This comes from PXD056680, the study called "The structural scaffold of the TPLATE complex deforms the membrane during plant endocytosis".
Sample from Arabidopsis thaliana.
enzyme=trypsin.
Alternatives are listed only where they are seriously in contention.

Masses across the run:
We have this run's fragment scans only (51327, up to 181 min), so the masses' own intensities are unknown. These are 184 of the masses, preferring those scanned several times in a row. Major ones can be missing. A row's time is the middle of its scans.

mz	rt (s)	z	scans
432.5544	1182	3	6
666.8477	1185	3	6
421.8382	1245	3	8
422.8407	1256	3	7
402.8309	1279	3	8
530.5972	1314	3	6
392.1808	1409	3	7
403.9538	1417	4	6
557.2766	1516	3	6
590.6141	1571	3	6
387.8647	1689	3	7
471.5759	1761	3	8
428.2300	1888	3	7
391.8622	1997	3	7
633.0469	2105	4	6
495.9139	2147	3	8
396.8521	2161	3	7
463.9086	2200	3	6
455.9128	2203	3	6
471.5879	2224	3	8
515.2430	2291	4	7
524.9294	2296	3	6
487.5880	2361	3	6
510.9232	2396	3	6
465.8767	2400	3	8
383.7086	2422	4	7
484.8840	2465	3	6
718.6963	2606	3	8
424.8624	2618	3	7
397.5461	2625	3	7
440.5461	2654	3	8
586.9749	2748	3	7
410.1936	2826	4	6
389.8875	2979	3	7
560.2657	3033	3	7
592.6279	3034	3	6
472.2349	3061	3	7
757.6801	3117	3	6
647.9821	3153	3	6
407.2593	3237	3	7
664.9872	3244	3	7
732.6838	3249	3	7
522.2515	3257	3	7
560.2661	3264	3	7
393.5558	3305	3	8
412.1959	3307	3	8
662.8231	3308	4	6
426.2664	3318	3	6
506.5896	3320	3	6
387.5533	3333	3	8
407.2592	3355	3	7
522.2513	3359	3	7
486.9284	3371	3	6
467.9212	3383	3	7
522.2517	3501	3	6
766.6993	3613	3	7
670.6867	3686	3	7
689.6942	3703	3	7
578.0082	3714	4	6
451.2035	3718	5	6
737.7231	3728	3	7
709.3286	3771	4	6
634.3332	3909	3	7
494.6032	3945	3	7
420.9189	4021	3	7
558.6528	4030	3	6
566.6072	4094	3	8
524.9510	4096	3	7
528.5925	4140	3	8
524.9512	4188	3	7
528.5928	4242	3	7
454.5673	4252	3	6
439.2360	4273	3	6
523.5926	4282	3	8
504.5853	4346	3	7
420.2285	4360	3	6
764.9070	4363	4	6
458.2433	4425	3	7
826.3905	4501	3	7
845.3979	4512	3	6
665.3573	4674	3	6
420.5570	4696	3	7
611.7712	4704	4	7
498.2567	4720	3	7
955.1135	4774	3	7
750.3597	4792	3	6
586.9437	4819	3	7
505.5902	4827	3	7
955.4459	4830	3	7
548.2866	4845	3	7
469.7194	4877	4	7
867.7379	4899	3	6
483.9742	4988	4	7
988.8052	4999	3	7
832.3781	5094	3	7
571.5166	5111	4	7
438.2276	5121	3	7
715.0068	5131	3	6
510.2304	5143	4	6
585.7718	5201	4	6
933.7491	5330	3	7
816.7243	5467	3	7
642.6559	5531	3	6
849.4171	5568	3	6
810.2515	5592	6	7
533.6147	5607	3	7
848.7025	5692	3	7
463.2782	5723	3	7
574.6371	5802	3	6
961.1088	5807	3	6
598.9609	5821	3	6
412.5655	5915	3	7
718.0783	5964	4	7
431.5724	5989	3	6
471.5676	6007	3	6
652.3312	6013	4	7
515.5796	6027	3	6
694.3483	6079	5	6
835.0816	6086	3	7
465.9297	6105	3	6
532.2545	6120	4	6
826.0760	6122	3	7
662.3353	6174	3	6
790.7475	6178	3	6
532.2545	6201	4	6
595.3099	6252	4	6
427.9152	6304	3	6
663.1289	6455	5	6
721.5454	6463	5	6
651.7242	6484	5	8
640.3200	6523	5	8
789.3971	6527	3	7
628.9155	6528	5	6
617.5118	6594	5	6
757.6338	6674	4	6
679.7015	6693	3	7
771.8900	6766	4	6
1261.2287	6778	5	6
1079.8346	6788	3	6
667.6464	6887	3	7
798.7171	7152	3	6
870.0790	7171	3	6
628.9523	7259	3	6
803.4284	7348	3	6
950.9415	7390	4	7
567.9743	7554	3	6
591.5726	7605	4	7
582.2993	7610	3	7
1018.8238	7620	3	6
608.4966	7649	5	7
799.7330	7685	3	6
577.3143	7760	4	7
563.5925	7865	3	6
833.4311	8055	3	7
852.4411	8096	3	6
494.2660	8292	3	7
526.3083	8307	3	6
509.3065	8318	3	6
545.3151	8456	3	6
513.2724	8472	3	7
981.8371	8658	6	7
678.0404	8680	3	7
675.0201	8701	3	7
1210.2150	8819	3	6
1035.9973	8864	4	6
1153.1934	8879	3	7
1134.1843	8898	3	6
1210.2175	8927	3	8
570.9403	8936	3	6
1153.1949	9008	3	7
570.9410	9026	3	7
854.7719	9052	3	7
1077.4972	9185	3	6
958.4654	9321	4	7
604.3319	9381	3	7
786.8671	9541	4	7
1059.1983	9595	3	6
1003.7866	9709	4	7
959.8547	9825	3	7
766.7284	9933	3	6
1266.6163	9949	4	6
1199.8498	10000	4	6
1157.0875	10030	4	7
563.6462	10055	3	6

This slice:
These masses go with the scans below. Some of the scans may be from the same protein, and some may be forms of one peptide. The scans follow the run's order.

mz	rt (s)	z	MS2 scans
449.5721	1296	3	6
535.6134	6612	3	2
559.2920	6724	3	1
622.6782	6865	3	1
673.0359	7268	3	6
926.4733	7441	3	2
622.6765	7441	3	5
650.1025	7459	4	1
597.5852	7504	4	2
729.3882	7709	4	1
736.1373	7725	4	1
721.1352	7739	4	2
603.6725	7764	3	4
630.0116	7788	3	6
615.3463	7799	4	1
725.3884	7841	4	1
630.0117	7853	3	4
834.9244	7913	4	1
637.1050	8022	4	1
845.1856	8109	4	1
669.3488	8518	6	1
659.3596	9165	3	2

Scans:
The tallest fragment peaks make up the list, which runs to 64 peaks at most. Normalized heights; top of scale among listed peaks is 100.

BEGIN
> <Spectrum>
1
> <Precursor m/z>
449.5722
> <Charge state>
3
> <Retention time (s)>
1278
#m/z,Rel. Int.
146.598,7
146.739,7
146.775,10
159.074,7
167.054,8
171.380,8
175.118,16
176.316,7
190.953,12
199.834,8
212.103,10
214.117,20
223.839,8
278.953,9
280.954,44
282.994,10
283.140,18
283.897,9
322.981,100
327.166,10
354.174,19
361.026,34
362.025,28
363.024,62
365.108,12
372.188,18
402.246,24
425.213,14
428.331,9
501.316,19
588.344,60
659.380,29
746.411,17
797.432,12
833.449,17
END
Fragment annotation:
175.118 → y1 +R
402.246 → y3 +QV
501.316 → y4 +V
588.344 → y5 +S
659.380 → y6 +A
746.411 → y7 +S
833.449 → y8 +S
214.117 → b3 +AAA
372.188 → b5 +AS
354.174 → b5-18
425.213 → b6-18
Peptide: AAAASAASSASVQVR, near certain
Protein: Transducin/WD40 repeat-like superfamily protein (TWD40-2, F4KIH8)

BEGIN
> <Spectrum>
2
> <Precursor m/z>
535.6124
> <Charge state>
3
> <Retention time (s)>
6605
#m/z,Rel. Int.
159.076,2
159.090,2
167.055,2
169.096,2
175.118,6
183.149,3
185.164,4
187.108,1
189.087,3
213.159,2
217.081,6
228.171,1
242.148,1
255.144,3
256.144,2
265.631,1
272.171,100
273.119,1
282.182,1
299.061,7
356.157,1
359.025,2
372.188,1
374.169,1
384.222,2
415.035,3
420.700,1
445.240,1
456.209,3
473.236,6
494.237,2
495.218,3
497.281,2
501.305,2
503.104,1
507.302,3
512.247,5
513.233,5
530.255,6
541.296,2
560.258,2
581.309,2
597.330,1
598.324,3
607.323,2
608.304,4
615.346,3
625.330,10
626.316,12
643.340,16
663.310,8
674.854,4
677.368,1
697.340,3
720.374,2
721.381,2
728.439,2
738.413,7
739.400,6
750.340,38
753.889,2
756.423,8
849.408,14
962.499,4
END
Fragment annotation:
175.118 → y1 +R
272.171 → y2 +P
663.310 → y5 +EFD
750.340 → y6 +S
849.408 → y7 +V
962.499 → y8 +I
159.076 → b2 +TG
374.169 → b4 +TN
473.236 → b5 +V
530.255 → b6 +G
643.340 → b7 +I
756.423 → b8 +I
255.144 → y2-17
356.157 → b4-18
456.209 → b5-17
512.247 → b6-18
513.233 → b6-17
625.330 → b7-18
626.316 → b7-17
738.413 → b8-18
739.400 → b8-17
445.240 → a5
615.346 → a7
169.096 → VS-18 internal
185.164 → IV-28 internal
187.108 → VS internal
189.087 → SE-28 internal
213.159 → IV internal
217.081 → SE internal
273.119 → GTN internal
372.188 → GTNV internal
384.222 → NVGI internal
Peptide: TGTNVGIIVSEFDPR, near certain
Protein: Transducin/WD40 repeat-like superfamily protein (TWD40-2, F4KIH8)

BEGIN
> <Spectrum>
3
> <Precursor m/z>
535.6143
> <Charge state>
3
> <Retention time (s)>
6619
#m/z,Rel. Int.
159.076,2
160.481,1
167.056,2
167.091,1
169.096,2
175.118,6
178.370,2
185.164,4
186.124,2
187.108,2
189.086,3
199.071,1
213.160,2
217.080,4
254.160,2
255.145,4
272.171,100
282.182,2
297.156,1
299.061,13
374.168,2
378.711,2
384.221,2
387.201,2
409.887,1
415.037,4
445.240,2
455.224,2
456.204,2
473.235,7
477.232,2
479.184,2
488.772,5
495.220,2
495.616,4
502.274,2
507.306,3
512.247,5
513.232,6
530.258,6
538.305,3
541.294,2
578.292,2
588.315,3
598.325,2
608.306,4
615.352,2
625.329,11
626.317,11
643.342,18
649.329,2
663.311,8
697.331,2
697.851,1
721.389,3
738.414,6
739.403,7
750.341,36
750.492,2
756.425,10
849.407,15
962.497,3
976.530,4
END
The same precursor as scan 2 and at about the same time. Recurring here: scan 2's b7, b8, y1, y2, y5, y6, y7 and y8.
Fragment annotation:
175.118 → y1 +R
272.171 → y2 +P
387.201 → y3 +D
663.311 → y5 +EF
750.341 → y6 +S
849.407 → y7 +V
962.497 → y8 +I
159.076 → b2 +TG
374.168 → b4 +TN
473.235 → b5 +V
530.258 → b6 +G
643.342 → b7 +I
756.425 → b8 +I
254.160 → y2-18
255.145 → y2-17
455.224 → b5-18
456.204 → b5-17
512.247 → b6-18
513.232 → b6-17
625.329 → b7-18
626.317 → b7-17
738.414 → b8-18
739.403 → b8-17
445.240 → a5
169.096 → VS-18 internal
185.164 → IV-28 internal
187.108 → VS internal
189.086 → SE-28 internal
199.071 → SE-18 internal
213.160 → IV internal
217.080 → SE internal
384.221 → NVGI internal
Peptide: TGTNVGIIVSEFDPR, near certain
Protein: Transducin/WD40 repeat-like superfamily protein (TWD40-2, F4KIH8)

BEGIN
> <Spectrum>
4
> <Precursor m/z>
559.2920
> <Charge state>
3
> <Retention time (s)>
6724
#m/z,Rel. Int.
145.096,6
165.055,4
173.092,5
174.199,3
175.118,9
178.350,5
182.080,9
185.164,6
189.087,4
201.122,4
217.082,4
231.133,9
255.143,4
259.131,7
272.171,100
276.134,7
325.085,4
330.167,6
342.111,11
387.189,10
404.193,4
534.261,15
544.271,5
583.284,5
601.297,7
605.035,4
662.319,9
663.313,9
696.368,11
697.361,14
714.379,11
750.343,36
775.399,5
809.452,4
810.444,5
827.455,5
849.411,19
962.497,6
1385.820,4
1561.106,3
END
Compared with scan 3, the neutral mass is about 71.03 Da heavier. Recurring here: scan 3's y1, y2, y5, y6, y7 and y8. Shifted by that mass: scan 3's b5 to 544.271 (b6 here), b6 to 601.297 (b7 here), b7 to 714.379 (b8 here), b8 to 827.455 (b9 here).
Fragment annotation:
175.118 → y1 +R
272.171 → y2 +P
534.261 → y4 +FD
663.313 → y5 +E
750.343 → y6 +S
849.411 → y7 +V
962.497 → y8 +I
173.092 → b2 +AT
544.271 → b6
601.297 → b7 +G
714.379 → b8 +I
827.455 → b9 +I
255.143 → y2-17
583.284 → b7-18
696.368 → b8-18
697.361 → b8-17
809.452 → b9-18
810.444 → b9-17
145.096 → a2
189.087 → SE-28 internal
217.082 → SE internal
Peptide: ATGTNVGIIVSEFDPR, near certain
Protein: Transducin/WD40 repeat-like superfamily protein (TWD40-2, F4KIH8)

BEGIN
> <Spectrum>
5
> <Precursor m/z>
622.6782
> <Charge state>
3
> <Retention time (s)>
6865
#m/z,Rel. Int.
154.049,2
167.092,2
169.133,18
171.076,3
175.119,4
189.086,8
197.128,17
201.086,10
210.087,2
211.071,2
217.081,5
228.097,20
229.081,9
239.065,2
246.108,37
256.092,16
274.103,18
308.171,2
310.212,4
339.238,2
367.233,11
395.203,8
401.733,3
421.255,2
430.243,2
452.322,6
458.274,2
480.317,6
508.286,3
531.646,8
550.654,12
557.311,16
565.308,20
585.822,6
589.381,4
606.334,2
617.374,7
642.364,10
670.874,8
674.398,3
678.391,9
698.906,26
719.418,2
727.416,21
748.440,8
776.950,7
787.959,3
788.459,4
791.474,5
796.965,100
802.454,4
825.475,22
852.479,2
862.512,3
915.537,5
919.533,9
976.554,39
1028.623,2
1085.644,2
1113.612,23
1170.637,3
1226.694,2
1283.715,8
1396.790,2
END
Fragment annotation:
175.119 → y1 +R
395.203 → y3 +GY
508.286 → y4 +I
565.308 → y5 +G
678.391 → y6 +L
791.474 → y7 +L
862.512 → y8 +A
919.533 → y9 +G
976.554 → y10 +G
1113.612 → y11 +H
557.311 → y11(2+)
1226.694 → y12 +L
1283.715 → y13 +G
642.364 → y13(2+)
1396.790 → y14 +I
698.906 → y14(2+)
748.440 → y15(2+) +V
796.965 → y16(2+) +P
531.646 → y16(3+)
274.103 → b2 +[Carbamidomethyl]-SE
788.459 → y16-17(2+)
852.479 → y17-18(2+)
256.092 → b2-18
670.874 → b14-18(2+)
727.416 → b15-18(2+)
246.108 → a2
169.133 → PV-28 internal
197.128 → PV internal
308.171 → GLH internal
310.212 → PVI internal
367.233 → PVIG internal
421.255 → IGLH internal
480.317 → PVIGL internal
617.374 → PVIGLH internal
Peptide: [Carbamidomethyl]-SEPVIGLHGGALLGIGYR, toss-up; alternatively SE[Carbamidomethyl]PVIGLHGGALLGIGYR, long shot
Protein: Transducin/WD40 repeat-like superfamily protein (TWD40-2, F4KIH8), if the peptide is right

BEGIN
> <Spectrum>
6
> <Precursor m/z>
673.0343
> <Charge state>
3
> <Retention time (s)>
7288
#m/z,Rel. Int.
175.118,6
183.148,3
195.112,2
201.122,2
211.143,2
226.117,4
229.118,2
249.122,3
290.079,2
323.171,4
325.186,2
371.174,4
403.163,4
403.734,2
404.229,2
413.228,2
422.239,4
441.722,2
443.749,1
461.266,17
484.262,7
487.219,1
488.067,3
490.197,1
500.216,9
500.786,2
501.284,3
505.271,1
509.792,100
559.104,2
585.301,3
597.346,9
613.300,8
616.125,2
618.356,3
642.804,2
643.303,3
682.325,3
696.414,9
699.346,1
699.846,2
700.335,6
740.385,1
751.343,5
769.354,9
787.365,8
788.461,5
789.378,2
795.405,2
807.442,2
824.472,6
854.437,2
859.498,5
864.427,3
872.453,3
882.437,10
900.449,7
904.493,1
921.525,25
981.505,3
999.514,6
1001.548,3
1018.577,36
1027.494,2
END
Fragment annotation:
175.118 → y1 +R
413.228 → y3 +TH
484.262 → y4 +A
597.346 → y5 +L
696.414 → y6 +V
824.472 → y7 +Q
921.525 → y8 +P
461.266 → y8(2+)
1018.577 → y9 +P
509.792 → y9(2+)
211.143 → b2 +PL
371.174 → b3 +C[Carbamidomethyl]
500.216 → b4 +E
613.300 → b5 +L
700.335 → b6 +S
787.365 → b7 +S
900.449 → b8 +L
999.514 → b9 +V
807.442 → y7-17
403.734 → y7-18(2+)
404.229 → y7-17(2+)
904.493 → y8-17
1001.548 → y9-17
500.786 → y9-18(2+)
501.284 → y9-17(2+)
682.325 → b6-18
769.354 → b7-18
882.437 → b8-18
981.505 → b9-18
183.148 → a2
872.453 → a8
195.112 → PP internal
201.122 → LS internal
226.117 → PQ internal
290.079 → C[Carbamidomethyl]E internal
323.171 → PPQ internal
325.186 → PQV internal
403.163 → LC[Carbamidomethyl]E internal
422.239 → VPPQ internal
490.197 → C[Carbamidomethyl]ELS internal
Peptide: PLC[Carbamidomethyl]ELSSLVPPQVLATHR, near certain
Protein: Transducin/WD40 repeat-like superfamily protein (TWD40-2, F4KIH8)

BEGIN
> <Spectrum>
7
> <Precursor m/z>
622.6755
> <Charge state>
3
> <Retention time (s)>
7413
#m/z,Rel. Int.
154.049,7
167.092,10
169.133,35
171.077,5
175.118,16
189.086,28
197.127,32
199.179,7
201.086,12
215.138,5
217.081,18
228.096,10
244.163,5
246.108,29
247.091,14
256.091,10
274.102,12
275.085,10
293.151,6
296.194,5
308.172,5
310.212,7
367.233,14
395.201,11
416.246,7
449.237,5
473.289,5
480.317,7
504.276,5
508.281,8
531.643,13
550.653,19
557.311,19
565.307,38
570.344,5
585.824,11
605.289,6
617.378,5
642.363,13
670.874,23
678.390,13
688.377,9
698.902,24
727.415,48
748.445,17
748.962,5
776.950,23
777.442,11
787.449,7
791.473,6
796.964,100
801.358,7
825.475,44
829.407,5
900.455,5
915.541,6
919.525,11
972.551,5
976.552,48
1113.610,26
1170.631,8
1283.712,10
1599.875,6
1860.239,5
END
Fragment annotation: nothing assigned
Peptide: not identified

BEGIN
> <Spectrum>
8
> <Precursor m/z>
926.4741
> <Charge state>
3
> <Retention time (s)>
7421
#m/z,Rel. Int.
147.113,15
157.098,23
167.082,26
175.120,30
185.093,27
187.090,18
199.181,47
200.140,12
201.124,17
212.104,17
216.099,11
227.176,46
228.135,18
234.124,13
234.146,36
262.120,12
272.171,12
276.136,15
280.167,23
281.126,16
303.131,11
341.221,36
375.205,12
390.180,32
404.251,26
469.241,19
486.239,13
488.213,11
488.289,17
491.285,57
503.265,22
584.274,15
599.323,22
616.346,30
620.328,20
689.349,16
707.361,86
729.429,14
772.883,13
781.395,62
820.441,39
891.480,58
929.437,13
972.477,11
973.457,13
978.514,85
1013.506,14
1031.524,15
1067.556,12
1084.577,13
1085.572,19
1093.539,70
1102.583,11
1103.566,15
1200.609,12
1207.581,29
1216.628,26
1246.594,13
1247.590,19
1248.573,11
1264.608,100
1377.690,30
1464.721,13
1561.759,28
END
Fragment annotation:
147.113 → y1 +K
234.146 → y2 +S
404.251 → y4 +GL
491.285 → y5 +S
620.328 → y6 +E
707.361 → y7 +S
820.441 → y8 +L
891.480 → y9 +A
978.514 → y10 +S
1093.539 → y11 +N[Deamidated]
1207.581 → y12 +N
1264.608 → y13 +G
1377.690 → y14 +L
689.349 → y14(2+)
1464.721 → y15 +S
1561.759 → y16 +P
781.395 → y16(2+)
227.176 → b2 +LL
341.221 → b3 +N
488.289 → b4 +F
616.346 → b5 +Q
729.429 → b6 +L
1102.583 → b10
1216.628 → b11 +N
1246.594 → y13-18
1247.590 → y13-17
772.883 → y16-17(2+)
972.477 → y20-18(2+)
599.323 → b5-17
1084.577 → b10-18
1085.572 → b10-17
199.181 → a2
157.098 → PS-28 internal
167.082 → PS-18 internal
185.093 → PS internal
200.140 → LN-28 internal
201.124 → LS internal
212.104 → NP internal
216.099 → NT internal
228.135 → LN internal
234.124 → NF-28 internal
262.120 → NF internal
276.136 → FQ internal
303.131 → SNT internal
375.205 → LNF internal
390.180 → NFQ internal
469.241 → PSLGN internal
503.265 → LNFQ internal
Peptide: LLNFQLSNTANPSLGNN[Deamidated]SALSESGLSK, near certain
Protein: Transducin/WD40 repeat-like superfamily protein (TWD40-2, F4KIH8)

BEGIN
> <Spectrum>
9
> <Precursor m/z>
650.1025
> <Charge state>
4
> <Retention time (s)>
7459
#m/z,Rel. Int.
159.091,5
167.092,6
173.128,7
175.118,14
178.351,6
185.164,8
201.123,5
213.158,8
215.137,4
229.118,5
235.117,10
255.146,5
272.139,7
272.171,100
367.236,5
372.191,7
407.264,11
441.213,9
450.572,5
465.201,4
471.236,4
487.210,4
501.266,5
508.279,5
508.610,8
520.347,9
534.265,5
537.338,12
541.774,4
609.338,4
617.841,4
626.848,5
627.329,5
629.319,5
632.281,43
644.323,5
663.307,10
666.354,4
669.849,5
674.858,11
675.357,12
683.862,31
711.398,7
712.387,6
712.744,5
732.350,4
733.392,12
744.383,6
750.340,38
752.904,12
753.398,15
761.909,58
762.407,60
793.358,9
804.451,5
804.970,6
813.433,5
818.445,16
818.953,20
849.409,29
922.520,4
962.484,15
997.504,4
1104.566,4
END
Compared with scan 4, this peptide measures about 921.53 Da heavier. The peaks in common include that scan's y1, y2, y4, y5, y6, y7 and y8.
Fragment annotation:
175.118 → y1 +R
272.171 → y2 +P
534.265 → y4 +FD
663.307 → y5 +E
750.340 → y6 +S
849.409 → y7 +V
962.484 → y8 +I
235.117 → b2 +HP
922.520 → b8
626.848 → b12(2+)
683.862 → b13(2+) +N
733.392 → b14(2+) +V
761.909 → b15(2+) +G
508.279 → b15(3+)
818.445 → b16(2+) +I
255.146 → y2-17
617.841 → b12-18(2+)
674.858 → b13-18(2+)
675.357 → b13-17(2+)
752.904 → b15-18(2+)
753.398 → b15-17(2+)
185.164 → LV-28 internal
213.158 → LV internal
508.610 → b15(3+) M+1
762.407 → b15(2+) M+1
818.953 → b16(2+) M+1
Peptide: HPLQPHLVATGTNVGIIVSEFDPR, near certain
Protein: Transducin/WD40 repeat-like superfamily protein (TWD40-2, F4KIH8)

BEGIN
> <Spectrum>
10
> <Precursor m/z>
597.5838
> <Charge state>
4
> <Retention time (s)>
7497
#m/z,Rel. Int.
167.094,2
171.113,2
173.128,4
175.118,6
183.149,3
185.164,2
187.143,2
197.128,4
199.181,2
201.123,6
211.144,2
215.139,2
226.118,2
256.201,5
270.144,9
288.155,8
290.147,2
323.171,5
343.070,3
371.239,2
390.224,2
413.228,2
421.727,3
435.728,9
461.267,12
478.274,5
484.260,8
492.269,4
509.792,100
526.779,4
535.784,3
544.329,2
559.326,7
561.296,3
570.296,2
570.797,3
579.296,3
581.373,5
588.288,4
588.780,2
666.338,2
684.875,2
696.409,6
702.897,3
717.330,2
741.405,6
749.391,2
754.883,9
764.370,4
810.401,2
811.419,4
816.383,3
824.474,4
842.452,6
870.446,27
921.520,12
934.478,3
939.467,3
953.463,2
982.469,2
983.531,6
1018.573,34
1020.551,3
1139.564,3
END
Relative to scan 6, the neutral mass is about 370.23 Da heavier. Shared peaks include scan 6's y3, y4, y6, y7, y8, y8(2+), y9 and y9(2+). Moved by the same mass: scan 6's b2 to 581.373 (b5 here), b3 to 741.405 (b6 here), b4 to 870.446 (b7 here), b5 to 983.531 (b8 here).
Fragment annotation:
175.118 → y1 +R
413.228 → y3 +TH
484.260 → y4 +A
696.409 → y6 +VL
824.474 → y7 +Q
921.520 → y8 +P
461.267 → y8(2+)
1018.573 → y9 +P
509.792 → y9(2+)
559.326 → y10(2+) +V
702.897 → y13(2+) +SSL
215.139 → b2 +LT
371.239 → b3 +R
581.373 → b5 +PL
741.405 → b6 +C[Carbamidomethyl]
870.446 → b7 +E
435.728 → b7(2+)
983.531 → b8 +L
492.269 → b8(2+)
535.784 → b9(2+) +S
579.296 → b10(2+) +S
197.128 → b2-18
526.779 → b9-18(2+)
570.296 → b10-18(2+)
187.143 → a2
842.452 → a7
173.128 → LS-28 internal
183.149 → PL-28 internal
201.123 → LS internal
211.144 → PL internal
226.118 → PQ internal
270.144 → LSS-18 internal
288.155 → LSS internal
323.171 → PPQ internal
570.797 → b10-18(2+) M+1
Peptide: LTRPLC[Carbamidomethyl]ELSSLVPPQVLATHR, near certain
Protein: Transducin/WD40 repeat-like superfamily protein (TWD40-2, F4KIH8)

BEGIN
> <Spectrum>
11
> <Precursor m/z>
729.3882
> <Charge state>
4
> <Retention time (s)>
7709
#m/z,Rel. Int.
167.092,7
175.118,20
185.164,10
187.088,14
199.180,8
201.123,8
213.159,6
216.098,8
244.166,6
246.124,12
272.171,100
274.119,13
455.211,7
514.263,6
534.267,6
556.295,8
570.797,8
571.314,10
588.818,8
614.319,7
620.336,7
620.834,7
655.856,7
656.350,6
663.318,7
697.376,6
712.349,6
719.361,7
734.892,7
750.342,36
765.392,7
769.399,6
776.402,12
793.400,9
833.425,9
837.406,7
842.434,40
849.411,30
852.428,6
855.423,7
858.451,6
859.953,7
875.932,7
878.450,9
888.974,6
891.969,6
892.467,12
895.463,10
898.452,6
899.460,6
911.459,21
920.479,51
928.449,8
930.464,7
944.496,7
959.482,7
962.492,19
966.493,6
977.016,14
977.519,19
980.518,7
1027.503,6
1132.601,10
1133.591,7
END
Relative to scan 9, the neutral mass is about 317.14 Da heavier. The peaks in common include scan 9's y1, y2, y4, y5, y6, y7 and y8. Moved by the same mass, divided by the ion's charge: that scan's b13(2+) to 842.434 (b16(2+) here), b14(2+) to 891.969 (b17(2+) here), b15(2+) to 920.479 (b18(2+) here), b16(2+) to 977.016 (b19(2+) here).
Fragment annotation:
175.118 → y1 +R
272.171 → y2 +P
534.267 → y4 +FD
663.318 → y5 +E
750.342 → y6 +S
849.411 → y7 +V
962.492 → y8 +I
1132.601 → y10 +GI
455.211 → b4
793.400 → b7 +PLQ
1027.503 → b9 +PH
514.263 → b9(2+)
570.797 → b10(2+) +L
620.336 → b11(2+) +V
655.856 → b12(2+) +A
734.892 → b14(2+) +TG
842.434 → b16(2+) +TN
891.969 → b17(2+) +V
920.479 → b18(2+) +G
977.016 → b19(2+) +I
697.376 → b13-18(2+)
776.402 → b15-18(2+)
833.425 → b16-18(2+)
185.164 → LV-28 internal
213.159 → LV internal
216.098 → TN internal
620.834 → b11(2+) M+1
892.467 → b17(2+) M+1
977.519 → b19(2+) M+1
Peptide: M[Oxidation]VAHPLQPHLVATGTNVGIIVSEFDPR, near certain
Protein: Transducin/WD40 repeat-like superfamily protein (TWD40-2, F4KIH8)

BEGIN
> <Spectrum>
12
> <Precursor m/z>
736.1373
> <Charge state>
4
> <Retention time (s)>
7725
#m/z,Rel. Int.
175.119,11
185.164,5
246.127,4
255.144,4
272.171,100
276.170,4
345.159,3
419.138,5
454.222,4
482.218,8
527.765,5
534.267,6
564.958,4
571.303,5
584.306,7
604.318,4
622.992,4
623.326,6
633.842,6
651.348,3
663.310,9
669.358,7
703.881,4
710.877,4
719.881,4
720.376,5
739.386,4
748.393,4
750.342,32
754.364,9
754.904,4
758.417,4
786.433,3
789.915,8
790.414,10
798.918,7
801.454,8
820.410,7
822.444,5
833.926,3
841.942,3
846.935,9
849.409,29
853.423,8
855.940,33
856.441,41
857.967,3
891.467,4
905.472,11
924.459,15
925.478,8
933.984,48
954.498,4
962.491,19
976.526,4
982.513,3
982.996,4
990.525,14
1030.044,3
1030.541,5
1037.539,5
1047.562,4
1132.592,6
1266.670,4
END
Compared with scan 11, this peptide measures about 27.00 Da heavier. The peaks in common include scan 11's y1, y2, y4, y5, y6, y7, y8 and y10. Moved by the same mass, divided by the ion's charge: that scan's b4 to 482.218, b7 to 820.410, b9(2+) to 527.765, b10(2+) to 584.306, b11(2+) to 633.842.
Fragment annotation:
175.119 → y1 +R
272.171 → y2 +P
534.267 → y4 +FD
663.310 → y5 +E
750.342 → y6 +S
849.409 → y7 +V
962.491 → y8 +I
1132.592 → y10 +GI
345.159 → b3 +[Carbamyl]-MVA
482.218 → b4 +H
820.410 → b7 +PLQ
527.765 → b9(2+) +PH
584.306 → b10(2+) +L
1266.670 → b11 +V
633.842 → b11(2+)
669.358 → b12(2+) +A
719.881 → b13(2+) +T
748.393 → b14(2+) +G
798.918 → b15(2+) +T
855.940 → b16(2+) +N
905.472 → b17(2+) +V
933.984 → b18(2+) +G
622.992 → b18(3+)
990.525 → b19(2+) +I
255.144 → y2-17
710.877 → b13-18(2+)
739.386 → b14-18(2+)
789.915 → b15-18(2+)
846.935 → b16-18(2+)
925.478 → b18-17(2+)
246.127 → a2
454.222 → a4
623.326 → b18(3+) M+1
720.376 → b13(2+) M+1
790.414 → b15-18(2+) M+1
856.441 → b16(2+) M+1
Peptide: [Carbamyl]-MVAHPLQPHLVATGTNVGIIVSEFDPR, toss-up
Protein: Transducin/WD40 repeat-like superfamily protein (TWD40-2, F4KIH8), if the peptide is right

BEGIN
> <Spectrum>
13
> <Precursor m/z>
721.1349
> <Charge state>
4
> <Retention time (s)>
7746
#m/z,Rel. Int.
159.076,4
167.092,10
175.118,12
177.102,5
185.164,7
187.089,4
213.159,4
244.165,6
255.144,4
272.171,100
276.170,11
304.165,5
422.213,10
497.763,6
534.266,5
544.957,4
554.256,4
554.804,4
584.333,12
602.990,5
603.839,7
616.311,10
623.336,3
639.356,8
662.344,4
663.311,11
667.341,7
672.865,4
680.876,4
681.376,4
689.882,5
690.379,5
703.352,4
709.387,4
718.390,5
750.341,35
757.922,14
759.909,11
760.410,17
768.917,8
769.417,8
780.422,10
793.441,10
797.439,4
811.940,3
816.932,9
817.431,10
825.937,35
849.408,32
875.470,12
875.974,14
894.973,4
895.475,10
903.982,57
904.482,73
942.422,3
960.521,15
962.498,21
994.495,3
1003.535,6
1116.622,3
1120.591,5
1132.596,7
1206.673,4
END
Compared with scan 11, the neutral mass is about 33.01 Da lighter. The peaks in common include that scan's y1, y2, y4, y5, y6, y7, y8 and y10. Moved by the same mass, divided by the ion's charge: scan 11's b9 to 994.495, b9(2+) to 497.763, b11(2+) to 603.839, b12(2+) to 639.356, b14(2+) to 718.390.
Fragment annotation:
175.118 → y1 +R
272.171 → y2 +P
534.266 → y4 +FD
663.311 → y5 +E
750.341 → y6 +S
849.408 → y7 +V
962.498 → y8 +I
1132.596 → y10 +GI
994.495 → b9
497.763 → b9(2+)
1206.673 → b11 +LV
603.839 → b11(2+)
639.356 → b12(2+) +A
689.882 → b13(2+) +T
718.390 → b14(2+) +G
768.917 → b15(2+) +T
825.937 → b16(2+) +N
875.470 → b17(2+) +V
903.982 → b18(2+) +G
602.990 → b18(3+)
960.521 → b19(2+) +I
255.144 → y2-17
680.876 → b13-18(2+)
709.387 → b14-18(2+)
759.909 → b15-18(2+)
760.410 → b15-17(2+)
816.932 → b16-18(2+)
817.431 → b16-17(2+)
894.973 → b18-18(2+)
895.475 → b18-17(2+)
159.076 → TG internal
185.164 → LV-28 internal
213.159 → LV internal
681.376 → b13-18(2+) M+1
690.379 → b13(2+) M+1
769.417 → b15(2+) M+1
875.974 → b17(2+) M+1
904.482 → b18(2+) M+1
Peptide: MVAHPLQ[Ammonia-loss]PHLVATGTNVGIIVSEFDPR, likely
Protein: Transducin/WD40 repeat-like superfamily protein (TWD40-2, F4KIH8), if the peptide is right

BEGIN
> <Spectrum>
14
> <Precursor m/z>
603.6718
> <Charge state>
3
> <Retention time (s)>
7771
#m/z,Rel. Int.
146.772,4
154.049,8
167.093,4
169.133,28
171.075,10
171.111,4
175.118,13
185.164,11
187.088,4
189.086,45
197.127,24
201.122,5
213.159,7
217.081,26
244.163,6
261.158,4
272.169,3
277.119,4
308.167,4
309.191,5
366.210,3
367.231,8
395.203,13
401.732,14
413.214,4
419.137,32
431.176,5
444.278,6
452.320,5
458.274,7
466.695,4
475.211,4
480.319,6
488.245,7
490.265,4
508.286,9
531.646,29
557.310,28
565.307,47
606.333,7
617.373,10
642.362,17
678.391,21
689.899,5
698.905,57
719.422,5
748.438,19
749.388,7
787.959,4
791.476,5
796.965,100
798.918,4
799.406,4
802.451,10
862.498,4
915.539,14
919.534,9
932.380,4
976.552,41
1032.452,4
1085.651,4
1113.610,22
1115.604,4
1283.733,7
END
Fragment annotation:
175.118 → y1 +R
395.203 → y3 +GY
508.286 → y4 +I
565.307 → y5 +G
678.391 → y6 +L
791.476 → y7 +L
919.534 → y9 +GA
976.552 → y10 +G
1113.610 → y11 +H
557.310 → y11(2+)
642.362 → y13(2+) +GL
698.905 → y14(2+) +I
748.438 → y15(2+) +V
796.965 → y16(2+) +P
531.646 → y16(3+)
217.081 → b2 +SE
189.086 → a2
169.133 → PV-28 internal
171.111 → IG internal
185.164 → VI-28 internal
197.127 → PV internal
213.159 → VI internal
367.231 → PVIG internal
480.319 → PVIGL internal
617.373 → PVIGLH internal
Peptide: SEPVIGLHGGALLGIGYR, near certain
Protein: Transducin/WD40 repeat-like superfamily protein (TWD40-2, F4KIH8)

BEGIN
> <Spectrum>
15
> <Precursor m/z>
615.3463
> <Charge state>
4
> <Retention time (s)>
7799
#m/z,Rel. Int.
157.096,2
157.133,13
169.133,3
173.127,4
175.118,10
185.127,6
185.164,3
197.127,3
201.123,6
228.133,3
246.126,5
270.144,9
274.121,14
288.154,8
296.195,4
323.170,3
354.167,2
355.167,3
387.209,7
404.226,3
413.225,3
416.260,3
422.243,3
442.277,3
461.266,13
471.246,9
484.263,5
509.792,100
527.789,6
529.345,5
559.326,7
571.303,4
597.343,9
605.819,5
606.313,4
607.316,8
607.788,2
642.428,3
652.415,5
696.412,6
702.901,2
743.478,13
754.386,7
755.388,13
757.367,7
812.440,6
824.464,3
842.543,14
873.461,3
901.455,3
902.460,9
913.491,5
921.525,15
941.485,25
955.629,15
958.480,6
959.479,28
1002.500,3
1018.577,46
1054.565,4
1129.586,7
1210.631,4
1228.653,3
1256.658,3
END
Against scan 10, the neutral mass is about 71.05 Da heavier. The peaks in common include that scan's y6, y7, y8, y8(2+), y9, y9(2+), y10(2+) and y13(2+). Moved by the same mass, divided by the ion's charge: scan 10's b5 to 652.415 (b6 here), b6 to 812.440 (b7 here), b7 to 941.485 (b8 here), b7(2+) to 471.246 (b8(2+) here), b8 to 1054.565 (b9 here).
Fragment annotation:
175.118 → y1 +R
413.225 → y3 +TH
484.263 → y4 +A
597.343 → y5 +L
696.412 → y6 +V
824.464 → y7 +Q
921.525 → y8 +P
461.266 → y8(2+)
1018.577 → y9 +P
509.792 → y9(2+)
559.326 → y10(2+) +V
702.901 → y13(2+) +SSL
185.127 → b2 +AL
442.277 → b4 +TR
652.415 → b6 +PL
812.440 → b7 +C[Carbamidomethyl]
941.485 → b8 +E
471.246 → b8(2+)
1054.565 → b9 +L
527.789 → b9(2+)
571.303 → b10(2+) +S
404.226 → y7-17(2+)
1210.631 → b11-18
605.819 → b11-18(2+)
606.313 → b11-17(2+)
873.461 → b16-17(2+)
157.133 → a2
913.491 → a8
169.133 → VP-28 internal
173.127 → LS-28 internal
197.127 → VP internal
201.123 → LS internal
228.133 → QV internal
246.126 → LC[Carbamidomethyl]-28 internal
270.144 → LSS-18 internal
274.121 → LC[Carbamidomethyl] internal
288.154 → LSS internal
323.170 → PPQ internal
Peptide: ALTRPLC[Carbamidomethyl]ELSSLVPPQVLATHR, near certain
Protein: Transducin/WD40 repeat-like superfamily protein (TWD40-2, F4KIH8)

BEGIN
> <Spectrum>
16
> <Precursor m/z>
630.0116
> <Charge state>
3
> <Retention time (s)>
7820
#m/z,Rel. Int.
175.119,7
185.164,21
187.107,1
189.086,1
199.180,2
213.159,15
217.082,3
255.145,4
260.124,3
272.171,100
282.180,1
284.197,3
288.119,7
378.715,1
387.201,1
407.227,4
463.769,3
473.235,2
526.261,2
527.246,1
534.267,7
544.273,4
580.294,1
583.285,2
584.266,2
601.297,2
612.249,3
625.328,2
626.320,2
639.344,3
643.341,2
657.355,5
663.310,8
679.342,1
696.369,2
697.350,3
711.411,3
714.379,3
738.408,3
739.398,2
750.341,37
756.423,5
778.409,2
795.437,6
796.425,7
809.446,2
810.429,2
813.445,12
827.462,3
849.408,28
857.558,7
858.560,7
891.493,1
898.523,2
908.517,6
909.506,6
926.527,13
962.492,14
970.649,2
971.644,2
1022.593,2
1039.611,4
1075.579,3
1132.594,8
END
Against scan 4, this peptide measures about 212.16 Da heavier. Recurring here: that scan's y1, y2, y4, y5, y6, y7 and y8. Moved by the same mass: scan 4's b6 to 756.423 (b8 here), b7 to 813.445 (b9 here), b8 to 926.527 (b10 here), b9 to 1039.611 (b11 here).
Fragment annotation:
175.119 → y1 +R
272.171 → y2 +P
387.201 → y3 +D
534.267 → y4 +F
663.310 → y5 +E
750.341 → y6 +S
849.408 → y7 +V
962.492 → y8 +I
1075.579 → y9 +I
1132.594 → y10 +G
213.159 → b2 +LV
284.197 → b3 +A
657.355 → b7
756.423 → b8 +V
813.445 → b9 +G
926.527 → b10 +I
1039.611 → b11 +I
255.145 → y2-17
473.235 → y8-17(2+)
639.344 → b7-18
738.408 → b8-18
739.398 → b8-17
795.437 → b9-18
796.425 → b9-17
908.517 → b10-18
909.506 → b10-17
1022.593 → b11-17
185.164 → a2
187.107 → VS internal
189.086 → SE-28 internal
217.082 → SE internal
260.124 → TGT internal
Peptide: LVATGTNVGIIVSEFDPR, near certain
Protein: Transducin/WD40 repeat-like superfamily protein (TWD40-2, F4KIH8)

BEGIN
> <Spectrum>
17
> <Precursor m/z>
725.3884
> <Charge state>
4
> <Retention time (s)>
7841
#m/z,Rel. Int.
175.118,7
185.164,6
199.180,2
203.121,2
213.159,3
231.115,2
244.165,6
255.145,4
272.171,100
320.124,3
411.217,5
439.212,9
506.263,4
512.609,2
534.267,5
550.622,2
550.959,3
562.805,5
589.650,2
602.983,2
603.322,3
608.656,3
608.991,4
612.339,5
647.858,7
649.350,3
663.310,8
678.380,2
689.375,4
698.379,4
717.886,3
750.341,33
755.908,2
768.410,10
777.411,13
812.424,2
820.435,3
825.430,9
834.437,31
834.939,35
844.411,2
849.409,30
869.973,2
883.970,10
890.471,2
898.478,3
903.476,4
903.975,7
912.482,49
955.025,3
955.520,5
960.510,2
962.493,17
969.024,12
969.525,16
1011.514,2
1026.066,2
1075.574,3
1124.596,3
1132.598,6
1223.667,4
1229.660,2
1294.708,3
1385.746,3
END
Compared with scan 11, this peptide measures about 16.00 Da lighter. Shared peaks include scan 11's y1, y2, y4, y5, y6, y7, y8 and y10. Shifted by that mass, divided by the ion's charge: that scan's b4 to 439.212, b7 to 777.411, b9 to 1011.514, b9(2+) to 506.263, b10(2+) to 562.805.
Fragment annotation:
175.118 → y1 +R
272.171 → y2 +P
534.267 → y4 +FD
663.310 → y5 +E
750.341 → y6 +S
849.409 → y7 +V
962.493 → y8 +I
1075.574 → y9 +I
1132.598 → y10 +G
231.115 → b2 +MV
439.212 → b4 +AH
649.350 → b6 +PL
777.411 → b7 +Q
1011.514 → b9 +PH
506.263 → b9(2+)
1124.596 → b10 +L
562.805 → b10(2+)
1223.667 → b11 +V
612.339 → b11(2+)
1294.708 → b12 +A
647.858 → b12(2+)
698.379 → b13(2+) +T
834.437 → b16(2+) +GTN
883.970 → b17(2+) +V
589.650 → b17(3+)
912.482 → b18(2+) +G
608.656 → b18(3+)
969.024 → b19(2+) +I
255.145 → y2-17
689.375 → b13-18(2+)
717.886 → b14-18(2+)
768.410 → b15-18(2+)
825.430 → b16-18(2+)
903.476 → b18-18(2+)
903.975 → b18-17(2+)
960.510 → b19-17(2+)
203.121 → a2
411.217 → a4
185.164 → LV-28 internal
213.159 → LV internal
608.991 → b18(3+) M+1
834.939 → b16(2+) M+1
969.525 → b19(2+) M+1
Peptide: MVAHPLQPHLVATGTNVGIIVSEFDPR, near certain
Protein: Transducin/WD40 repeat-like superfamily protein (TWD40-2, F4KIH8)

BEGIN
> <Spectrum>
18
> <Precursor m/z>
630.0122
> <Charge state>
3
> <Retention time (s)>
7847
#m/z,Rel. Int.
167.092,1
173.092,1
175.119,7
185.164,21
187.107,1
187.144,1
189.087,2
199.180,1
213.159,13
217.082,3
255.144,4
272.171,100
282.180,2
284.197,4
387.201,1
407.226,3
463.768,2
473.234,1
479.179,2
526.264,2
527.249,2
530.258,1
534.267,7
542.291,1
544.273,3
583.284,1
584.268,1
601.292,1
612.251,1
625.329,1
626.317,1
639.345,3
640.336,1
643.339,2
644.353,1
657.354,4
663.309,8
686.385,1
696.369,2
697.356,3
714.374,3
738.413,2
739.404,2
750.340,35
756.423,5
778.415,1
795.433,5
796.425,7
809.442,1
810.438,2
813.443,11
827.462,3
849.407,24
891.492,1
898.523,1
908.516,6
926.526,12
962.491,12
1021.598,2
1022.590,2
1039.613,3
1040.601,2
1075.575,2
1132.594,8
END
The same precursor as scan 16 and at about the same time. The peaks in common include scan 16's y3, y4, y5, y6, y7, y8, y9 and y10.
Fragment annotation:
175.119 → y1 +R
272.171 → y2 +P
387.201 → y3 +D
534.267 → y4 +F
663.309 → y5 +E
750.340 → y6 +S
849.407 → y7 +V
962.491 → y8 +I
1075.575 → y9 +I
1132.594 → y10 +G
213.159 → b2 +LV
284.197 → b3 +A
657.354 → b7
756.423 → b8 +V
813.443 → b9 +G
926.526 → b10 +I
1039.613 → b11 +I
255.144 → y2-17
473.234 → y8-17(2+)
639.345 → b7-18
738.413 → b8-18
795.433 → b9-18
796.425 → b9-17
908.516 → b10-18
1021.598 → b11-18
1022.590 → b11-17
185.164 → a2
173.092 → AT internal
187.107 → VS internal
189.087 → SE-28 internal
217.082 → SE internal
479.179 → SEFD internal
Peptide: LVATGTNVGIIVSEFDPR, near certain
Protein: Transducin/WD40 repeat-like superfamily protein (TWD40-2, F4KIH8)

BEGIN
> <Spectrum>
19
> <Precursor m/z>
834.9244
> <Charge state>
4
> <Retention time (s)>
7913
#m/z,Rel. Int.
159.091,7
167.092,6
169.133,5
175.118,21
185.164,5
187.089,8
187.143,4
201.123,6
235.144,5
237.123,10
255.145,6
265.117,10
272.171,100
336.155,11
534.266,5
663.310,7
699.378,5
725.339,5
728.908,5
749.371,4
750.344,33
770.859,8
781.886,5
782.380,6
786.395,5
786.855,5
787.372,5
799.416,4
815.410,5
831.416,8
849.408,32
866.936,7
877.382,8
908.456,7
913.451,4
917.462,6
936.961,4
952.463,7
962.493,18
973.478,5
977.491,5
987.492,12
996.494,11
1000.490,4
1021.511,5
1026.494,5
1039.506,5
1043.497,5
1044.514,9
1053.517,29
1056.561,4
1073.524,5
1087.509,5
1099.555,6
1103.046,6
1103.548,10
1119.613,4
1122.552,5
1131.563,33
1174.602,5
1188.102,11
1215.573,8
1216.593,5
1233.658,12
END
Relative to scan 11, this peptide measures about 422.14 Da heavier. Shared peaks include scan 11's y1, y2, y4, y5, y6, y7 and y8. Moved by the same mass, divided by the ion's charge: that scan's b9(2+) to 725.339 (b12(2+) here), b10(2+) to 781.886 (b13(2+) here), b11(2+) to 831.416 (b14(2+) here), b12(2+) to 866.936 (b15(2+) here), b16(2+) to 1053.517 (b19(2+) here).
Fragment annotation:
175.118 → y1 +R
272.171 → y2 +P
534.266 → y4 +FD
663.310 → y5 +E
750.344 → y6 +S
849.408 → y7 +V
962.493 → y8 +I
1087.509 → b9
1215.573 → b10 +Q
725.339 → b12(2+) +PH
781.886 → b13(2+) +L
831.416 → b14(2+) +V
866.936 → b15(2+) +A
917.462 → b16(2+) +T
996.494 → b18(2+) +GT
1053.517 → b19(2+) +N
1103.046 → b20(2+) +V
1131.563 → b21(2+) +G
1188.102 → b22(2+) +I
255.145 → y2-17
908.456 → b16-18(2+)
936.961 → b17-18(2+)
987.492 → b18-18(2+)
1044.514 → b19-18(2+)
1122.552 → b21-18(2+)
235.144 → a2
782.380 → b13(2+) M+1
1103.548 → b20(2+) M+1
Peptide: VYC[Carbamidomethyl]M[Oxidation]VAHPLQPHLVATGTNVGIIVSEFDPR, near certain
Protein: Transducin/WD40 repeat-like superfamily protein (TWD40-2, F4KIH8)

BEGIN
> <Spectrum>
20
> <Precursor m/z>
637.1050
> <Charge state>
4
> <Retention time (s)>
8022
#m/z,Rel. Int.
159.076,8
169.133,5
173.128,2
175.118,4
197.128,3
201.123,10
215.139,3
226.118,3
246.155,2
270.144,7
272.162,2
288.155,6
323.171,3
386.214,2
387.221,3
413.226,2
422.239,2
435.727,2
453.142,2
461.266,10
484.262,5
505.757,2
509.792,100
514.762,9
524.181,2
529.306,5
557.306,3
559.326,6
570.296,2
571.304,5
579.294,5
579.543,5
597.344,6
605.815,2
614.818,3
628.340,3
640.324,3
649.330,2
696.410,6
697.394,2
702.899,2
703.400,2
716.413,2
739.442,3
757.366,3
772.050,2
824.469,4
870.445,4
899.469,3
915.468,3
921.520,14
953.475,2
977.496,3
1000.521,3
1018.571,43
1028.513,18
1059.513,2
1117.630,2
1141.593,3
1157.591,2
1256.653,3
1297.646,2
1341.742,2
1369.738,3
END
Relative to scan 15, the neutral mass is about 87.03 Da heavier. Recurring here: scan 15's y6, y7, y8, y8(2+), y9, y9(2+), y10(2+) and y13(2+). Shifted by that mass: that scan's b2 to 272.162 (b3 here), b4 to 529.306 (b5 here), b6 to 739.442 (b7 here), b7 to 899.469 (b8 here), b8 to 1028.513 (b9 here).
Fragment annotation:
175.118 → y1 +R
413.226 → y3 +TH
484.262 → y4 +A
597.344 → y5 +L
696.410 → y6 +V
824.469 → y7 +Q
921.520 → y8 +P
461.266 → y8(2+)
1018.571 → y9 +P
509.792 → y9(2+)
1117.630 → y10 +V
559.326 → y10(2+)
702.899 → y13(2+) +SSL
159.076 → b2 +SA
272.162 → b3 +L
529.306 → b5 +TR
739.442 → b7 +PL
899.469 → b8 +C[Carbamidomethyl]
1028.513 → b9 +E
514.762 → b9(2+)
1141.593 → b10 +L
571.304 → b10(2+)
614.818 → b11(2+) +S
1000.521 → y18-17(2+)
505.757 → b9-18(2+)
605.815 → b11-18(2+)
1297.646 → b12-18
649.330 → b12-18(2+)
169.133 → VP-28 internal
173.128 → LS-28 internal
197.128 → VP internal
201.123 → LS internal
215.139 → LT internal
226.118 → PQ internal
270.144 → LSS-18 internal
288.155 → LSS internal
323.171 → PPQ internal
387.221 → SSLV internal
422.239 → VPPQ internal
703.400 → y13(2+) M+1
Peptide: SALTRPLC[Carbamidomethyl]ELSSLVPPQVLATHR, near certain
Protein: Transducin/WD40 repeat-like superfamily protein (TWD40-2, F4KIH8)

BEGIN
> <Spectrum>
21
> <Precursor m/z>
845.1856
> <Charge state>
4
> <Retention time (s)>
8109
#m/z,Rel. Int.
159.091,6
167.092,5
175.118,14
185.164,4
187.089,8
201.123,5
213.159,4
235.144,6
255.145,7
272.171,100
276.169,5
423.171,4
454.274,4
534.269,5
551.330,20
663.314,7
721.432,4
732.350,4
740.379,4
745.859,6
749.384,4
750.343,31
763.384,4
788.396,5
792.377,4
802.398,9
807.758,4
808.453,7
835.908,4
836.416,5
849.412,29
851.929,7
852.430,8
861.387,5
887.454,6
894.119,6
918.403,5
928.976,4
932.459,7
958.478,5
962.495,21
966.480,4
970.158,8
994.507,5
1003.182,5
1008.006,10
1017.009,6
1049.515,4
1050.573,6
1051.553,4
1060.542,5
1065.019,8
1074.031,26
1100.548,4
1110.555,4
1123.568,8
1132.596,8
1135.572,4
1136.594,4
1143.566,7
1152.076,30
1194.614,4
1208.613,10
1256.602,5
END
Relative to scan 19, the neutral mass is about 41.04 Da heavier. Recurring here: scan 19's y1, y2, y4, y5, y6, y7 and y8. Moved by the same mass, divided by the ion's charge: scan 19's b10 to 1256.602, b12(2+) to 745.859, b13(2+) to 802.398, b14(2+) to 851.929, b15(2+) to 887.454.
Fragment annotation:
175.118 → y1 +R
272.171 → y2 +P
534.269 → y4 +FD
663.314 → y5 +E
750.343 → y6 +S
849.412 → y7 +V
962.495 → y8 +I
1132.596 → y10 +GI
423.171 → b3 +VYC[Carbamidomethyl]
918.403 → b7
1256.602 → b10 +PLQ
745.859 → b12(2+) +PH
802.398 → b13(2+) +L
851.929 → b14(2+) +V
887.454 → b15(2+) +A
966.480 → b17(2+) +TG
1017.009 → b18(2+) +T
1074.031 → b19(2+) +N
1123.568 → b20(2+) +V
749.384 → b20(3+)
1152.076 → b21(2+) +G
1208.613 → b22(2+) +I
255.145 → y2-17
928.976 → b16-18(2+)
1008.006 → b18-18(2+)
1065.019 → b19-18(2+)
1143.566 → b21-17(2+)
235.144 → a2
185.164 → LV-28 internal
213.159 → LV internal
852.430 → b14(2+) M+1
Peptide: VYC[Carbamidomethyl]MVAH[Carbamidomethyl]PLQPHLVATGTNVGIIVSEFDPR, toss-up; alternatively VYC[Carbamidomethyl]MVAHPLQPH[Carbamidomethyl]LVATGTNVGIIVSEFDPR, long shot; alternatively VYC[Carbamidomethyl]M[Carbamidomethyl]VAHPLQPHLVATGTNVGIIVSEFDPR, long shot
Protein: Transducin/WD40 repeat-like superfamily protein (TWD40-2, F4KIH8), if the peptide is right

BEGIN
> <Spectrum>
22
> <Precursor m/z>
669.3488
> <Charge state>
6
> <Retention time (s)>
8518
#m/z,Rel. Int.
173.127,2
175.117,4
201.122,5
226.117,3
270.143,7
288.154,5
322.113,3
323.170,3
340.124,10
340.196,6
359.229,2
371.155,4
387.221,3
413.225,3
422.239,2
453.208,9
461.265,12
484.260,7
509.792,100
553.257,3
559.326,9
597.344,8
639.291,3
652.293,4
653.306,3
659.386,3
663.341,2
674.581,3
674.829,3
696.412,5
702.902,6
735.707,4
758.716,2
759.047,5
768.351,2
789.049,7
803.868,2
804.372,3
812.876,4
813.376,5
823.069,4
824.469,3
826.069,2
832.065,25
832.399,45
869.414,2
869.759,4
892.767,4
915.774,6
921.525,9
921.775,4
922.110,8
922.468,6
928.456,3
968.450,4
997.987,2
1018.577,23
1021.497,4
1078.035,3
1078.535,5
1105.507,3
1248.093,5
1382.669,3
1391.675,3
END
Compared with scan 20, this peptide measures about 1465.66 Da heavier. Shared peaks include that scan's y6, y7, y8, y8(2+), y9, y9(2+), y10(2+) and y13(2+).
Fragment annotation:
175.117 → y1 +R
413.225 → y3 +TH
484.260 → y4 +A
597.344 → y5 +L
696.412 → y6 +V
824.469 → y7 +Q
921.525 → y8 +P
461.265 → y8(2+)
1018.577 → y9 +P
509.792 → y9(2+)
340.196 → y9(3+)
559.326 → y10(2+) +V
659.386 → y12(2+) +SL
702.902 → y13(2+) +S
340.124 → b3 +DSH
453.208 → b4 +I
639.291 → b5 +W
968.450 → b8 +SIE
1105.507 → b9 +H
553.257 → b9(2+)
812.876 → b14(2+)
869.414 → b15(2+) +L
997.987 → b17(2+) +TR
735.707 → b19(3+) +PL
789.049 → b20(3+) +C[Carbamidomethyl]
832.065 → b21(3+) +E
869.759 → b22(3+) +L
322.113 → b3-18
768.351 → b13-18(2+)
803.868 → b14-18(2+)
173.127 → SI-28 internal
201.122 → SI internal
226.117 → PQ internal
270.143 → LSS-18 internal
288.154 → LSS internal
323.170 → PPQ internal
387.221 → SSLV internal
422.239 → VPPQ internal
804.372 → b14-18(2+) M+1
813.376 → b14(2+) M+1
832.399 → b21(3+) M+1
Peptide: DSHIWSIEHPTYSALTRPLC[Carbamidomethyl]ELSSLVPPQVLATHR, near certain
Protein: Transducin/WD40 repeat-like superfamily protein (TWD40-2, F4KIH8)

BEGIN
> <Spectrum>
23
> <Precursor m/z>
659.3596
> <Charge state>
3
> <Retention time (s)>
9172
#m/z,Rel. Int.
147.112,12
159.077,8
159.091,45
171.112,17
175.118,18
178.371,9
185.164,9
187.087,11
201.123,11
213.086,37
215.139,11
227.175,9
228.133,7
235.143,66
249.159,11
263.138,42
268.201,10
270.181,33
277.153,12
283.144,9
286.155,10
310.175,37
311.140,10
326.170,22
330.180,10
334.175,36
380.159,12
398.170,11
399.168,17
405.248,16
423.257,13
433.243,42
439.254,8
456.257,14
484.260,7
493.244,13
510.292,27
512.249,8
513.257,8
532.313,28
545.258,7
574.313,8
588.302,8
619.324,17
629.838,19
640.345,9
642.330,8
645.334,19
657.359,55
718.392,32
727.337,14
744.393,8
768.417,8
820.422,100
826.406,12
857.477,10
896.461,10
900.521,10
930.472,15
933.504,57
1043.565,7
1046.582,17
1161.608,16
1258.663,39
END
Fragment annotation:
147.112 → y1 +K
310.175 → y2 +Y
423.257 → y3 +I
510.292 → y4 +S
657.359 → y5 +F
820.422 → y6 +Y
933.504 → y7 +L
1046.582 → y8 +I
1161.608 → y9 +D
1258.663 → y10 +P
629.838 → y10(2+)
263.138 → b2 +YV
334.175 → b3 +A
433.243 → b4 +V
532.313 → b5 +V
718.392 → b6 +W
930.472 → b8 +PD
1043.565 → b9 +I
405.248 → y3-18
235.143 → a2
171.112 → VA internal
201.123 → SI internal
213.086 → PD internal
227.175 → IL internal
249.159 → LY-28 internal
270.181 → VAV internal
277.153 → LY internal
283.144 → YF-28 internal
286.155 → VW internal
311.140 → YF internal
326.170 → PDI internal
380.159 → YFS-18 internal
398.170 → YFS internal
399.168 → WPD internal
439.254 → PDIL internal
456.257 → AVVW internal
512.249 → WPDI internal
159.091 → immonium W
Peptide: YVAVVWPDILYFSIYK, near certain
Protein: Transducin/WD40 repeat-like superfamily protein (TWD40-2, F4KIH8)

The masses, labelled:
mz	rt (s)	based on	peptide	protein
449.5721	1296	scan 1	AAAASAASSASVQVR	TWD40-2
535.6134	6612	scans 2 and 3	TGTNVGIIVSEFDPR	TWD40-2
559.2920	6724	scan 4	ATGTNVGIIVSEFDPR	TWD40-2
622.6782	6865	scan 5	[Carbamidomethyl]-SEPVIGLHGGALLGIGYR (uncertain)	TWD40-2, if the peptide is right
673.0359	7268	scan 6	PLC[Carbamidomethyl]ELSSLVPPQVLATHR	TWD40-2
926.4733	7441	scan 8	LLNFQLSNTANPSLGNN[Deamidated]SALSESGLSK	TWD40-2
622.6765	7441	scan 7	not assigned	-
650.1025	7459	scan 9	HPLQPHLVATGTNVGIIVSEFDPR	TWD40-2
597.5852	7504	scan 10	LTRPLC[Carbamidomethyl]ELSSLVPPQVLATHR	TWD40-2
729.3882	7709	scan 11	M[Oxidation]VAHPLQPHLVATGTNVGIIVSEFDPR	TWD40-2
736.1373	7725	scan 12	[Carbamyl]-MVAHPLQPHLVATGTNVGIIVSEFDPR (uncertain)	TWD40-2, if the peptide is right
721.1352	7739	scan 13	MVAHPLQ[Ammonia-loss]PHLVATGTNVGIIVSEFDPR (uncertain)	TWD40-2, if the peptide is right
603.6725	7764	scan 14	SEPVIGLHGGALLGIGYR	TWD40-2
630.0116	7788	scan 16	LVATGTNVGIIVSEFDPR	TWD40-2
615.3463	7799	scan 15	ALTRPLC[Carbamidomethyl]ELSSLVPPQVLATHR	TWD40-2
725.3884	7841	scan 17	MVAHPLQPHLVATGTNVGIIVSEFDPR	TWD40-2
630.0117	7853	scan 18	LVATGTNVGIIVSEFDPR	TWD40-2
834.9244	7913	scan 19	VYC[Carbamidomethyl]M[Oxidation]VAHPLQPHLVATGTNVGIIVSEFDPR	TWD40-2
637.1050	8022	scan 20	SALTRPLC[Carbamidomethyl]ELSSLVPPQVLATHR	TWD40-2
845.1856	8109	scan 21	VYC[Carbamidomethyl]MVAH[Carbamidomethyl]PLQPHLVATGTNVGIIVSEFDPR (uncertain)	TWD40-2, if the peptide is right
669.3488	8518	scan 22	DSHIWSIEHPTYSALTRPLC[Carbamidomethyl]ELSSLVPPQVLATHR	TWD40-2
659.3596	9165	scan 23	YVAVVWPDILYFSIYK	TWD40-2

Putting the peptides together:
- Scans 1, 2, 3, 4, 6, 8, 9, 10, 11, 14, 15, 16, 17, 18, 19, 20, 22 and 23: 15 peptides of Transducin/WD40 repeat-like superfamily protein (TWD40-2, F4KIH8). These scans cover residues 334-368, 372-401, 430-456, 492-507, 565-579 and 598-615 of its 1377 residues. Scans 5, 12, 13 and 21 may belong here too.